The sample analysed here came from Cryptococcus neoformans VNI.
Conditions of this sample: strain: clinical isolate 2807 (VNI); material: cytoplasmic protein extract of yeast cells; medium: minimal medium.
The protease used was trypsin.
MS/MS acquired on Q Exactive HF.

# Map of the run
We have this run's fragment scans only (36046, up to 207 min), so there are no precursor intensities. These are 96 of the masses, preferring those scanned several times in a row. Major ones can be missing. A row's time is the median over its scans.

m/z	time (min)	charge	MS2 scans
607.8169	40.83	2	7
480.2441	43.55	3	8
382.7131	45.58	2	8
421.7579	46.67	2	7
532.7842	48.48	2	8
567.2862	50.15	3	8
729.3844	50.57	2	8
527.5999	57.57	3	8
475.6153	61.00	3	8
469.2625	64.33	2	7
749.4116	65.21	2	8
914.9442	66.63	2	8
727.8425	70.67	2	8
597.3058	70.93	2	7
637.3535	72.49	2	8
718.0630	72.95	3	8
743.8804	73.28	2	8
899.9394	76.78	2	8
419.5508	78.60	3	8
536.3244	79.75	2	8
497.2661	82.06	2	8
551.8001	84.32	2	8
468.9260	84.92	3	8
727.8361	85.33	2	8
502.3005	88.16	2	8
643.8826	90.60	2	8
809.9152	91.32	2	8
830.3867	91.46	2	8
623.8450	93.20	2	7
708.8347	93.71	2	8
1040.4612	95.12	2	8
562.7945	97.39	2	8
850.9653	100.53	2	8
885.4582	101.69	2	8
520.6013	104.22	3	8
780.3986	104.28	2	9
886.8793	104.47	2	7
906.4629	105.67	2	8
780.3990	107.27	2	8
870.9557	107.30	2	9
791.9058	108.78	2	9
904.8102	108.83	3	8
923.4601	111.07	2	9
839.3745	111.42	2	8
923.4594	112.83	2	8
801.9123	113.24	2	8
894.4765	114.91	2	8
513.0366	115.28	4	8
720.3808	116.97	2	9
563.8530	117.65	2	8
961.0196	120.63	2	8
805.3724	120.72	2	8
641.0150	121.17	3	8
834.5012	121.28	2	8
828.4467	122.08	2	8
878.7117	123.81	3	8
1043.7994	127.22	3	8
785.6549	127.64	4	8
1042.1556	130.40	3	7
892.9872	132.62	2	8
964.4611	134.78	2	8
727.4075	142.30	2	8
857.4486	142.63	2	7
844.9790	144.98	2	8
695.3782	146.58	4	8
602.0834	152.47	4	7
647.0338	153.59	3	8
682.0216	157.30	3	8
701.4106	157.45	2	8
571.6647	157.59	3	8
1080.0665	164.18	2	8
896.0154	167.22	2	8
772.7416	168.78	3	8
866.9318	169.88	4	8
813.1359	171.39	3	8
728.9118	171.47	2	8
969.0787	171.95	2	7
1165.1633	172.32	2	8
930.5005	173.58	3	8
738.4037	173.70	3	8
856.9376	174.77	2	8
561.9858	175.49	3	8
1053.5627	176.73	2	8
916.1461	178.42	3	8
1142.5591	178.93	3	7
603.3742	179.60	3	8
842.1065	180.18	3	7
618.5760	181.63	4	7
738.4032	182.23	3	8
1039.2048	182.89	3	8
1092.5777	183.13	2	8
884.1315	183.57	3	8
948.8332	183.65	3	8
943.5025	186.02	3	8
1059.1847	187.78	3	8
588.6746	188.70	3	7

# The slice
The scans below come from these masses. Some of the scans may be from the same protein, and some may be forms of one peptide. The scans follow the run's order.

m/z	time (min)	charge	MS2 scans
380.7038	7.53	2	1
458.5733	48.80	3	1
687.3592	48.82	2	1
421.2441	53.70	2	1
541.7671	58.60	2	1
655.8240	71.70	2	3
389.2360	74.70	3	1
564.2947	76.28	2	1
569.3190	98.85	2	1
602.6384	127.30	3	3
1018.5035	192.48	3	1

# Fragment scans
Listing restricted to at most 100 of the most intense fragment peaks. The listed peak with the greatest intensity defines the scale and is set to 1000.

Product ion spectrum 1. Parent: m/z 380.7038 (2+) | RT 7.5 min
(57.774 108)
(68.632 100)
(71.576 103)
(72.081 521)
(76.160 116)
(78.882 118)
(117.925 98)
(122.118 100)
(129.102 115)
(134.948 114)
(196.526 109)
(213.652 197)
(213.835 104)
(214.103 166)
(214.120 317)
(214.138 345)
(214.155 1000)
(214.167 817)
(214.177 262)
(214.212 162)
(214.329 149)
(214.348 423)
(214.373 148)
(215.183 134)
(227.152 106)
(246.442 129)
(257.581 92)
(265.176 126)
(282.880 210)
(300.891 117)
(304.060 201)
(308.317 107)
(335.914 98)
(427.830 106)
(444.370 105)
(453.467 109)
Candidate peptides: not identified

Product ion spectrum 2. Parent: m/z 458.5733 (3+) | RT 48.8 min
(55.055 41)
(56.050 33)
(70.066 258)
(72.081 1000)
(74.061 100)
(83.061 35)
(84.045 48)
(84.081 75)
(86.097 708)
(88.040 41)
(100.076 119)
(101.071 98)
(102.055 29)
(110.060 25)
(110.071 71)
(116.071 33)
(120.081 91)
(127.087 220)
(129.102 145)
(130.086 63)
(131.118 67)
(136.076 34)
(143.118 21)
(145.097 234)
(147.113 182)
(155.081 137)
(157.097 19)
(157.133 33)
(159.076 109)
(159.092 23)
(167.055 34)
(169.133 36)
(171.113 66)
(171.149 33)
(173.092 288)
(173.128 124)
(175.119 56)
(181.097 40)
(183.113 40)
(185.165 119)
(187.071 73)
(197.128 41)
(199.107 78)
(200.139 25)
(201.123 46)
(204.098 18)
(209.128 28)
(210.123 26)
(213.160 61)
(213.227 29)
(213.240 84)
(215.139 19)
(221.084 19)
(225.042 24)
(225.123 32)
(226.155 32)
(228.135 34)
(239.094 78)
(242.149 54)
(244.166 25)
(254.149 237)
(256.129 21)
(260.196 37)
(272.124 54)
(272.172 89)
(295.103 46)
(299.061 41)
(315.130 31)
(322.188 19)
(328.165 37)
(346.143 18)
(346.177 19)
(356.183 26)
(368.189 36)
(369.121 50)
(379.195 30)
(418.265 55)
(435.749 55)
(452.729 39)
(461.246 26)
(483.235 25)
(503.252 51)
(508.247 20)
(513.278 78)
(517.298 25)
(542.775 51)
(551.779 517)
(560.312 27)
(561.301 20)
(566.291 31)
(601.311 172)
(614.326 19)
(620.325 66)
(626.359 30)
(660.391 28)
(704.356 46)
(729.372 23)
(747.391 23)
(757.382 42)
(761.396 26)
Candidate peptides:
- ATVPTFHSDGTLK, 99%
Source protein: Calcineurin-like phosphoesterase domain-containing protein (CNAG_04782, J9VXV9)
Peak labels: 72.081 is V immonium, 86.097 is L/I immonium, 551.779 is y10 2+, 173.092 is b2, 70.066 is P immonium, 254.149 is b3-H2O, 145.097 is a2, 147.113 is y1, 601.311 is y11 2+, 129.102 is y1-H2O, 155.081 is b2-H2O, 159.076 is int(GT), 74.061 is y1 2+, 120.081 is F immonium, 199.107 is int(PT), 84.081 is K-NH3 immonium, 110.071 is H immonium, 620.325 is y6, 171.113 is int(PT-CO), 130.086 is y1-NH3, 418.265 is y4, 503.252 is y9 2+, 542.775 is y10-H2O 2+, 201.123 is y4-NH3 2+, 757.382 is y7, 197.128 is int(VP), 88.040 is D immonium, 181.097 is int(PT-H2O), 452.729 is y8 2+, 328.165 is int(PTF-H2O), 260.196 is y2, 368.189 is y10 3+, 169.133 is int(VP-CO), 379.195 is y7 2+, 483.235 is int(PTFH), 244.166 is a3, 346.177 is int(PTF), 215.139 is int(TL)
Looks chimeric with: DRVAAITEEQLK, 3+, precursor 458.25. Ions: 513.278 is b5, 517.298 is y4, 626.359 is b6, 747.391 is y6

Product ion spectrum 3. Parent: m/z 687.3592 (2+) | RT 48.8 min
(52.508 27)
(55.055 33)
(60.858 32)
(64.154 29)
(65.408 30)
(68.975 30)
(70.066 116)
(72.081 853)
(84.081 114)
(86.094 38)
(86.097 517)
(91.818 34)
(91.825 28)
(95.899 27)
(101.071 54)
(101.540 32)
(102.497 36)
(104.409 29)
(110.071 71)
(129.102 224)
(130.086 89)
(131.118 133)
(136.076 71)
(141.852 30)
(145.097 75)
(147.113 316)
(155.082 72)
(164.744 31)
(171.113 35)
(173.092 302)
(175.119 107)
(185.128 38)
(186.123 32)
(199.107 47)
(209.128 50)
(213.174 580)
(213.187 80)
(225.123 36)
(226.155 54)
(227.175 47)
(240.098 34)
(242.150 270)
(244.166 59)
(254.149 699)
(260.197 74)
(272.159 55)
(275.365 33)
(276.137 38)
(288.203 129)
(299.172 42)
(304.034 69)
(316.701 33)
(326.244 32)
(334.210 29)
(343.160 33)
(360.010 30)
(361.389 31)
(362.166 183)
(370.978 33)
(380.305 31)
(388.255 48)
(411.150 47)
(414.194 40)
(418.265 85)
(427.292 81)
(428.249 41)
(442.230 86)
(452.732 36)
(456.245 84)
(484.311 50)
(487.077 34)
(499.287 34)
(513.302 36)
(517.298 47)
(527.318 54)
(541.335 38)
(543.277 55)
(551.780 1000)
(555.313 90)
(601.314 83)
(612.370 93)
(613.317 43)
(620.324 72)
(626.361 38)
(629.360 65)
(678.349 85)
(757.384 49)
The same neutral mass as scan 2, in a different charge state and at about the same time. Recurring here: that scan's y1, y2, y4, y6, y7, y8 2+, y10 2+ and y11 2+.
Candidate peptides:
- ATVPTFHSDGTLK, 99%
Source protein: Calcineurin-like phosphoesterase domain-containing protein (CNAG_04782, J9VXV9)
Peak labels: 551.780 is y10 2+, 72.081 is V immonium, 254.149 is b3-H2O, 86.097 is L/I immonium, 147.113 is y1, 173.092 is b2, 129.102 is y1-H2O, 70.066 is P immonium, 84.081 is K-NH3 immonium, 130.086 is y1-NH3, 678.349 is parent-H2O 2+, 418.265 is y4, 601.314 is y11 2+, 145.097 is a2, 260.197 is y2, 155.082 is b2-H2O, 620.324 is y6, 110.071 is H immonium, 244.166 is a3, 272.159 is b3, 757.384 is y7, 199.107 is int(PT), 452.732 is y8 2+, 171.113 is int(PT-CO)

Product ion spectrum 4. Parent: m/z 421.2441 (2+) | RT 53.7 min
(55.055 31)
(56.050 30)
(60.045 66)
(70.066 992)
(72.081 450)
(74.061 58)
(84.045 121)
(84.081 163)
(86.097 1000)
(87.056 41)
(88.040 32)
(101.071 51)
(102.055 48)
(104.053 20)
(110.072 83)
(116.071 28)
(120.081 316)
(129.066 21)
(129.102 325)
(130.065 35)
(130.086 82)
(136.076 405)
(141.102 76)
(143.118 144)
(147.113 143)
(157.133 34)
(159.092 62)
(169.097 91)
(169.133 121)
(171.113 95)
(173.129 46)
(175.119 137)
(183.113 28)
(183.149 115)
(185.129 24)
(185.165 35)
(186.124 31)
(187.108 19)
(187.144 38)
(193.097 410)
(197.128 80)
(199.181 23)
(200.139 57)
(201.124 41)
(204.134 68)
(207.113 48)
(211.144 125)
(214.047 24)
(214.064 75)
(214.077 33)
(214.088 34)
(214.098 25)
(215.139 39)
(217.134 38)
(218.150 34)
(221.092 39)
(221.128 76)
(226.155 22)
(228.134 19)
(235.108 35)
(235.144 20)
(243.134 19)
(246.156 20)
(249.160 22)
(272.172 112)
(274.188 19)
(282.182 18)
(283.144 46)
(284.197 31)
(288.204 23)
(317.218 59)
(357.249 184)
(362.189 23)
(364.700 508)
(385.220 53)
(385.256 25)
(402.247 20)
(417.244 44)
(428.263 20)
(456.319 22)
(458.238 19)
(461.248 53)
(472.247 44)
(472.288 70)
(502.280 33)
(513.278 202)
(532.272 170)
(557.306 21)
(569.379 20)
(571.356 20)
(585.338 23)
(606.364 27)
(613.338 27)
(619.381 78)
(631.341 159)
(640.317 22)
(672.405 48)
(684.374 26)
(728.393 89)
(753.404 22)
Candidate peptides:
- LPVDLER, 65%
- another sequence or form, 35%
Source protein: 26S proteasome regulatory subunit N12 (CNAG_03721, J9VFT0), if the peptide is right
Peak labels: 86.097 is L/I immonium, 70.066 is P immonium, 364.700 is y6 2+, 72.081 is V immonium, 532.272 is y4, 631.341 is y5, 175.119 is y1, 211.144 is b2, 84.045 is E-H2O immonium, 169.133 is int(PV-CO), 183.149 is a2, 728.393 is y6, 197.128 is int(PV), 102.055 is E immonium, 417.244 is y3, 215.139 is int(LE-CO), 88.040 is D immonium, 243.134 is int(LE)

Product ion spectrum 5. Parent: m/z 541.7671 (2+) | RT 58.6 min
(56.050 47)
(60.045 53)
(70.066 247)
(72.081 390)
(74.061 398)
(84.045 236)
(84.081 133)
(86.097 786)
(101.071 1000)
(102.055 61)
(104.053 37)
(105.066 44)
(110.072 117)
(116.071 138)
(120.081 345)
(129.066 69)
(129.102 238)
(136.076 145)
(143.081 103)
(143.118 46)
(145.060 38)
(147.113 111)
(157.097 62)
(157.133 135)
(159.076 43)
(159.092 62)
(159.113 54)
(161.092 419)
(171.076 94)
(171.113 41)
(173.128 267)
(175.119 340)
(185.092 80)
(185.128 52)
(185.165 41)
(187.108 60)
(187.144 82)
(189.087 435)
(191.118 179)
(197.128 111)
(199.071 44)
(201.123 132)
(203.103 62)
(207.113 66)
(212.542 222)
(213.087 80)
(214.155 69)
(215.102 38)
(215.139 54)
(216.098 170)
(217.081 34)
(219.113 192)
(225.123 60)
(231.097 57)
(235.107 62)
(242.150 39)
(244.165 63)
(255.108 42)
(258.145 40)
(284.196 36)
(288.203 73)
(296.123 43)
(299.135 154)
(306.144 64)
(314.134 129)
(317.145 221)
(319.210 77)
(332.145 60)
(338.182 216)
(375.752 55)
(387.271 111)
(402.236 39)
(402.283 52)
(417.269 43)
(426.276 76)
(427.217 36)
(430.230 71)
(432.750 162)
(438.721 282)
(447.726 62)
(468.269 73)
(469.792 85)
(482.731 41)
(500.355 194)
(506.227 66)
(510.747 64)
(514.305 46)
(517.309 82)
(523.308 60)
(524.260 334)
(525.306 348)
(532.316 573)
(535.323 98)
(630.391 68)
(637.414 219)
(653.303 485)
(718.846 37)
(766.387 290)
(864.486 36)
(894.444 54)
Candidate peptides:
- TSQIEWYR, 99%
Source protein: Calcineurin-like phosphoesterase domain-containing protein (CNAG_04782, J9VXV9)
Peak labels: 101.071 is Q immonium, 86.097 is L/I immonium, 653.303 is y4, 189.087 is b2, 161.092 is a2, 74.061 is a1, 175.119 is y1, 524.260 is y3, 766.387 is y5, 438.721 is y6-H2O 2+, 84.045 is E-H2O immonium, 317.145 is b3, 338.182 is y2, 299.135 is b3-H2O, 136.076 is Y immonium, 171.076 is b2-H2O, 430.230 is b4, 159.092 is W immonium, 447.726 is y6 2+, 102.055 is E immonium, 894.444 is y6, 60.045 is S immonium, 482.731 is y7-NH3 2+, 402.236 is a4

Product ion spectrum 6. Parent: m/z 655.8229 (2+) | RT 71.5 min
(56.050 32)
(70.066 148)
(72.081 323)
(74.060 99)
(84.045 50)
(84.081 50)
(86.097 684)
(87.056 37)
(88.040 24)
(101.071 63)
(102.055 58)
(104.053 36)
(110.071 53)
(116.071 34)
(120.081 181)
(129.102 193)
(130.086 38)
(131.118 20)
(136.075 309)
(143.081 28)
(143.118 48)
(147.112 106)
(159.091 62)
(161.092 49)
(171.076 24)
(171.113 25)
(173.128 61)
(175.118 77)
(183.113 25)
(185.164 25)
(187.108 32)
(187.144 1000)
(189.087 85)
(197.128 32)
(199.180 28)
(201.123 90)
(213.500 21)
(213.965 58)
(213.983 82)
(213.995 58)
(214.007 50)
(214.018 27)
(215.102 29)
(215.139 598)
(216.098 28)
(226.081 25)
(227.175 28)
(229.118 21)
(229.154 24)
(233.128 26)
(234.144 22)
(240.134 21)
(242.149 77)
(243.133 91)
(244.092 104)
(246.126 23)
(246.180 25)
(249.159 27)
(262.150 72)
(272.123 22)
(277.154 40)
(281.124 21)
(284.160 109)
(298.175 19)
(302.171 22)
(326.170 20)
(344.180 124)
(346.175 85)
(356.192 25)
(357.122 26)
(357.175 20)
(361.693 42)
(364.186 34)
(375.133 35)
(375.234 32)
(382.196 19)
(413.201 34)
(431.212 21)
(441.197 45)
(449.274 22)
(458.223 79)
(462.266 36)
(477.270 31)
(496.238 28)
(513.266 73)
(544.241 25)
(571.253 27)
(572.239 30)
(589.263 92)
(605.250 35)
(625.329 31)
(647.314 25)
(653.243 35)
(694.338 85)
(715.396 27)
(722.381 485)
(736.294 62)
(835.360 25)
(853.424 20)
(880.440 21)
Candidate peptides:
- TLENMPYSLSR, 99%
Source protein: Calcineurin-like phosphoesterase domain-containing protein (CNAG_04782, J9VXV9)
Peak labels: 187.144 is a2, 86.097 is L/I immonium, 215.139 is b2, 722.381 is y6, 136.075 is Y immonium, 70.066 is P immonium, 344.180 is b3, 244.092 is int(EN), 74.060 is a1, 589.263 is b5, 243.133 is int(LE), 201.123 is int(SL), 346.175 is int(YSL-H2O), 458.223 is b4, 175.118 is y1, 262.150 is y2, 173.128 is int(SL-CO), 102.055 is E immonium, 84.045 is E-H2O immonium, 441.197 is b4-NH3, 361.693 is y6 2+, 87.056 is N immonium, 462.266 is y4, 104.053 is M immonium, 375.133 is int(ENM), 364.186 is int(YSL), 197.128 is b2-H2O, 375.234 is y3, 625.329 is y5, 572.239 is b5-NH3, 216.098 is int(EN-CO), 571.253 is b5-H2O, 357.122 is int(ENM-H2O), 647.314 is parent-NH3 2+, 226.081 is int(EN-H2O), 183.113 is int(SL-H2O), 357.175 is int(LEN), 326.170 is b3-H2O, 853.424 is y7

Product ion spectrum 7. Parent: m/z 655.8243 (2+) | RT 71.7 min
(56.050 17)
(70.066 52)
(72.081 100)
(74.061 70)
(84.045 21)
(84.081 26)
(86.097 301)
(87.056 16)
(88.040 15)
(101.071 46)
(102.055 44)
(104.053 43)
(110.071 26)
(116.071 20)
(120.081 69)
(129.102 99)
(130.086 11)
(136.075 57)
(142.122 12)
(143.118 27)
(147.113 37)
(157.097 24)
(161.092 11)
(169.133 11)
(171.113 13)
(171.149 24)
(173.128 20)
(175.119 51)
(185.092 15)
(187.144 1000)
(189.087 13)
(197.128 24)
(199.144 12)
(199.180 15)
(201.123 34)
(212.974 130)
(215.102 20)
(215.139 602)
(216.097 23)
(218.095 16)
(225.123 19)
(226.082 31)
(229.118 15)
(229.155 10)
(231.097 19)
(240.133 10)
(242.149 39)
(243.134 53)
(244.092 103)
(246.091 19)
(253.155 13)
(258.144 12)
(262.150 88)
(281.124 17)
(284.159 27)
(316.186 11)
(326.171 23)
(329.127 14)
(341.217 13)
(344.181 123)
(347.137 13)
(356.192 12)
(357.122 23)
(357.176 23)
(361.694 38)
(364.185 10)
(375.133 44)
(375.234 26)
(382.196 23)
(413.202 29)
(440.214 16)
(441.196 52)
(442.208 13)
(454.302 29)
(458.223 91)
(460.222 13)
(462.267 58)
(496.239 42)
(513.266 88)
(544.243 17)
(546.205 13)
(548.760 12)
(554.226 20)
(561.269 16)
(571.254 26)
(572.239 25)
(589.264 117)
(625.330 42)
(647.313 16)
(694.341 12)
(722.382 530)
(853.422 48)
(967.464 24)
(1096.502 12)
Same precursor as scan 6 and at about the same time. Shared peaks include that scan's y1, y2, y3, y4, y5, y6, y6 2+ and y7.
Candidate peptides:
- TLENMPYSLSR, 99%
Source protein: Calcineurin-like phosphoesterase domain-containing protein (CNAG_04782, J9VXV9)
Peak labels: 187.144 is a2, 215.139 is b2, 722.382 is y6, 86.097 is L/I immonium, 344.181 is b3, 589.264 is b5, 244.092 is int(EN), 458.223 is b4, 262.150 is y2, 74.061 is a1, 462.267 is y4, 136.075 is Y immonium, 243.134 is int(LE), 70.066 is P immonium, 441.196 is b4-NH3, 175.119 is y1, 853.422 is y7, 375.133 is int(ENM), 102.055 is E immonium, 104.053 is M immonium, 625.330 is y5, 361.694 is y6 2+, 201.123 is int(SL), 226.082 is int(EN-H2O), 571.254 is b5-H2O, 375.234 is y3, 572.239 is b5-NH3, 197.128 is b2-H2O, 967.464 is y8, 357.122 is int(ENM-H2O), 357.176 is int(LEN), 326.171 is b3-H2O, 216.097 is int(EN-CO), 84.045 is E-H2O immonium, 173.128 is int(SL-CO), 225.123 is int(LE-H2O), 246.091 is int(NM), 218.095 is int(NM-CO), 647.313 is parent-NH3 2+, 561.269 is a5, 87.056 is N immonium, 440.214 is b4-H2O, 1096.502 is y9, 548.760 is y9 2+, 316.186 is a3, 364.185 is int(YSL)

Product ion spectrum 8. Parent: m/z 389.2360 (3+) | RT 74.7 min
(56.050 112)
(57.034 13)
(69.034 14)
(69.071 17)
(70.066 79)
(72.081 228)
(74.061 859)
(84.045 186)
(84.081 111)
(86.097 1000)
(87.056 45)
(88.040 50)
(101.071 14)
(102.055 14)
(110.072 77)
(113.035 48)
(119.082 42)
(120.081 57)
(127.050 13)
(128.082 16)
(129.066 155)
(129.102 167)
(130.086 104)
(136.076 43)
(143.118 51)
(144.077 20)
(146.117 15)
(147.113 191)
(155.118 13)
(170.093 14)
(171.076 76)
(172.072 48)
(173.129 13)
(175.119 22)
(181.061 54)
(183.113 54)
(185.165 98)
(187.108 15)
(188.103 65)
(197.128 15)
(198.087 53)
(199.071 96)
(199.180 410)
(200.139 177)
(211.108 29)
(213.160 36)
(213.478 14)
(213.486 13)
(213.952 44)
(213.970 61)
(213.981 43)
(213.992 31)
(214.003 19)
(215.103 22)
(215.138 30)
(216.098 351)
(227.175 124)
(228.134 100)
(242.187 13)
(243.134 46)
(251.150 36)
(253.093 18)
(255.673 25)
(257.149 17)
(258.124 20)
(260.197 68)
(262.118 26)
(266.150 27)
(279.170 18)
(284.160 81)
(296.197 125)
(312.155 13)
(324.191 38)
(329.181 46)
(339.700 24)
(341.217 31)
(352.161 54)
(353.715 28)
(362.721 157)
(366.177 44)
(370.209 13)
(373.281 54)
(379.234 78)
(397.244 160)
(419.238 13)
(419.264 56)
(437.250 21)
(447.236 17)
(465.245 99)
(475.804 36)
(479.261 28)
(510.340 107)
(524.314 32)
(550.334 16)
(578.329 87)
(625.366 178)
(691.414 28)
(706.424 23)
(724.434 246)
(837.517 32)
Candidate peptides:
- TNLIVDHLLK, 99%
Source protein: 5-formyltetrahydrofolate cyclo-ligase (CNAG_00589, J9VJD7)
Peak labels: 86.097 is L/I immonium, 74.061 is y1 2+, 199.180 is int(LI-CO), 216.098 is b2, 724.434 is y6, 72.081 is V immonium, 147.113 is y1, 625.366 is y5, 200.139 is int(NL-CO), 129.102 is y1-H2O, 362.721 is y6 2+, 227.175 is int(LI), 84.081 is K-NH3 immonium, 510.340 is y4, 130.086 is y1-NH3, 228.134 is int(NL), 465.245 is int(IVDH), 185.165 is int(IV-CO), 199.071 is b2-NH3, 110.072 is H immonium, 260.197 is y2, 188.103 is a2, 419.264 is y7 2+, 373.281 is y3, 352.161 is int(VDH), 198.087 is b2-H2O, 88.040 is D immonium, 329.181 is b3, 87.056 is N immonium, 366.177 is int(DHL), 251.150 is int(HL), 475.804 is y8 2+, 213.160 is int(IV), 837.517 is y7, 341.217 is int(NLI), 479.261 is int(DHLL), 353.715 is y6-H2O 2+, 255.673 is y4 2+, 706.424 is y6-H2O, 215.103 is int(VD), 253.093 is int(DH), 187.108 is int(VD-CO), 242.187 is y2-H2O, 312.155 is b3-NH3

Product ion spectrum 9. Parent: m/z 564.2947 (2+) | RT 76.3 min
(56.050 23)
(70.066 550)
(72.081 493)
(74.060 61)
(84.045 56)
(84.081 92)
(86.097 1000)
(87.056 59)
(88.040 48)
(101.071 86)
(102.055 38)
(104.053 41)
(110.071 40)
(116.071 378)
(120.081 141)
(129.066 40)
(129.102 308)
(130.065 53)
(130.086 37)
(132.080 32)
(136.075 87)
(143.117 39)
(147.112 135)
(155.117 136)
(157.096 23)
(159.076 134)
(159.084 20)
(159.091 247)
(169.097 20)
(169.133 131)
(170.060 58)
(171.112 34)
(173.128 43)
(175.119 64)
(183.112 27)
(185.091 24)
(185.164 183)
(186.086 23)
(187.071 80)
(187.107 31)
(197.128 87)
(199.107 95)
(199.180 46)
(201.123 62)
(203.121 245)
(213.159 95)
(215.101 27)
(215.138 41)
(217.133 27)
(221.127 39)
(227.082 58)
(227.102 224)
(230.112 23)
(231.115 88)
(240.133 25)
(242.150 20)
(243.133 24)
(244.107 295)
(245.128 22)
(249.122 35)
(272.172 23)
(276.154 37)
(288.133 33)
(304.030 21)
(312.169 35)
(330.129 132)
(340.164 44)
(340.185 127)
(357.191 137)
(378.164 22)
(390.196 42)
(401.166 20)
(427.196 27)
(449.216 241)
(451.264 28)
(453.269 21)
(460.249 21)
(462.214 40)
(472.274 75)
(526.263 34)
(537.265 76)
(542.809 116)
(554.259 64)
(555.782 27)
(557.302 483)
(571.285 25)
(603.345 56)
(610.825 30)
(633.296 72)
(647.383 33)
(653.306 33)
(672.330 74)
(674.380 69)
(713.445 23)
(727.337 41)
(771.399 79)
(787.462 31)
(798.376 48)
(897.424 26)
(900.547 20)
Candidate peptides:
- WGIVDPGVER, 99%
Source protein: 5-formyltetrahydrofolate cyclo-ligase (CNAG_00589, J9VJD7)
Peak labels: 86.097 is L/I immonium, 70.066 is P immonium, 72.081 is V immonium, 557.302 is y5, 244.107 is b2, 159.091 is W immonium, 357.191 is b3, 771.399 is y7, 672.330 is y6, 175.119 is y1, 84.045 is E-H2O immonium, 88.040 is D immonium, 102.055 is E immonium, 555.782 is parent-NH3 2+, 571.285 is b5, 460.249 is y4

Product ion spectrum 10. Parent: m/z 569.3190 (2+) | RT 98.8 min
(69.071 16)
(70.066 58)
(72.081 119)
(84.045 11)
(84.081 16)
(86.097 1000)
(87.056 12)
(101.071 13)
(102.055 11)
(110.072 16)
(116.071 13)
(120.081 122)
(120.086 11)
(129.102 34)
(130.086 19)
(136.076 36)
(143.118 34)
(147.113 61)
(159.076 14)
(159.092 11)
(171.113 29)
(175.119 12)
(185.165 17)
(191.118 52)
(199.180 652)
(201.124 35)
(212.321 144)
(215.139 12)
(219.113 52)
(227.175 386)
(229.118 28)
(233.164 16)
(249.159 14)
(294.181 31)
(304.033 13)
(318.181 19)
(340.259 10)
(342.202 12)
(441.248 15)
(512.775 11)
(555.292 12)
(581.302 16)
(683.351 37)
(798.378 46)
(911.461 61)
Candidate peptides:
- ILLDQNFFK, 99%
Source protein: 5-formyltetrahydrofolate cyclo-ligase (CNAG_00589, J9VJD7)
Peak labels: 86.097 is L/I immonium, 199.180 is a2, 227.175 is b2, 120.081 is F immonium, 911.461 is y7, 147.113 is y1, 798.378 is y6, 683.351 is y5, 201.124 is int(LD-CO), 129.102 is y1-H2O, 294.181 is y2, 229.118 is int(LD), 130.086 is y1-NH3, 84.081 is K-NH3 immonium, 441.248 is y3, 101.071 is Q immonium, 555.292 is y4, 342.202 is int(LLD), 87.056 is N immonium, 512.775 is y8 2+, 84.045 is Q-NH3 immonium, 340.259 is b3

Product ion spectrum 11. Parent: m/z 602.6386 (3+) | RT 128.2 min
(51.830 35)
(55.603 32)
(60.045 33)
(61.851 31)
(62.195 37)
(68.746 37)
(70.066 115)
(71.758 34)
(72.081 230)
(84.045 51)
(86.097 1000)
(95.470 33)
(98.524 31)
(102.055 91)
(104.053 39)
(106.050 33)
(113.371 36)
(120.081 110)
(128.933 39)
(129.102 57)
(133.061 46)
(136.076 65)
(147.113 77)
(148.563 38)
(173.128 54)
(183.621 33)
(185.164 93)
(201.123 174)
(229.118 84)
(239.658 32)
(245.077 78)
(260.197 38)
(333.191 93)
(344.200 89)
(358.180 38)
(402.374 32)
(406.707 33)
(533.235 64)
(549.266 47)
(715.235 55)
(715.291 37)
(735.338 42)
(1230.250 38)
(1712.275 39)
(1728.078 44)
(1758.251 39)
Candidate peptides: unidentified

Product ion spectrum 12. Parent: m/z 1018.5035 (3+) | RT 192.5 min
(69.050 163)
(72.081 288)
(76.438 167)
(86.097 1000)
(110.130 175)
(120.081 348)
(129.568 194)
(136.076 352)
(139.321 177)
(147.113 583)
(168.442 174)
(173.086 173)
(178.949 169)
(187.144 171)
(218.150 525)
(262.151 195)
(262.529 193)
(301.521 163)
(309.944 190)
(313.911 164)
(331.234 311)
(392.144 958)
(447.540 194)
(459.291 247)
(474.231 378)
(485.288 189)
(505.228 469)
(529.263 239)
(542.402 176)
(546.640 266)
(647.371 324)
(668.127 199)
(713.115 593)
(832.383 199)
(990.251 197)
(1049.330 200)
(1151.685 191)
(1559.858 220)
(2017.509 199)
Candidate peptides:
- (+42.01)-SFDLQQALAQLQAAYDASSEQVSTQLAK, 90%
Source protein: 26S proteasome regulatory subunit N12 (CNAG_03721, J9VFT0)
Peak labels: 86.097 is L/I immonium, 392.144 is b3, 147.113 is y1, 218.150 is y2, 505.228 is b4, 136.076 is Y immonium, 120.081 is F immonium, 647.371 is y6, 331.234 is y3, 72.081 is V immonium, 459.291 is y4, 832.383 is b7

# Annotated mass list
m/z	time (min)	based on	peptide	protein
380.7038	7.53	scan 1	unassigned	-
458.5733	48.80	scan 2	ATVPTFHSDGTLK	Calcineurin-like phosphoesterase domain-containing protein (J9VXV9)
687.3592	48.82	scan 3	ATVPTFHSDGTLK	Calcineurin-like phosphoesterase domain-containing protein (J9VXV9)
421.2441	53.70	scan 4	LPVDLER (uncertain)	26S proteasome regulatory subunit N12 (J9VFT0), if the peptide is right
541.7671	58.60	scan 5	TSQIEWYR	Calcineurin-like phosphoesterase domain-containing protein (J9VXV9)
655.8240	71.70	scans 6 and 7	TLENMPYSLSR	Calcineurin-like phosphoesterase domain-containing protein (J9VXV9)
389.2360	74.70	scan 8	TNLIVDHLLK	5-formyltetrahydrofolate cyclo-ligase (J9VJD7)
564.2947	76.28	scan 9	WGIVDPGVER	5-formyltetrahydrofolate cyclo-ligase (J9VJD7)
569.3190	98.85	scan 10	ILLDQNFFK	5-formyltetrahydrofolate cyclo-ligase (J9VJD7)
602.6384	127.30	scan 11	unassigned	-
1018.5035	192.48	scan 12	(+42.01)-SFDLQQALAQLQAAYDASSEQVSTQLAK	26S proteasome regulatory subunit N12 (J9VFT0)

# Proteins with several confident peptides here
- Scans 2, 3, 5, 6 and 7: 3 peptides of Calcineurin-like phosphoesterase domain-containing protein (CNAG_04782, J9VXV9). These scans cover residues 342-354, 455-465 and 519-526 of its 724 residues.
- Scans 8, 9 and 10: 3 peptides of 5-formyltetrahydrofolate cyclo-ligase (CNAG_00589, J9VJD7). These scans cover residues 54-62, 80-89 and 142-151 of its 254 residues.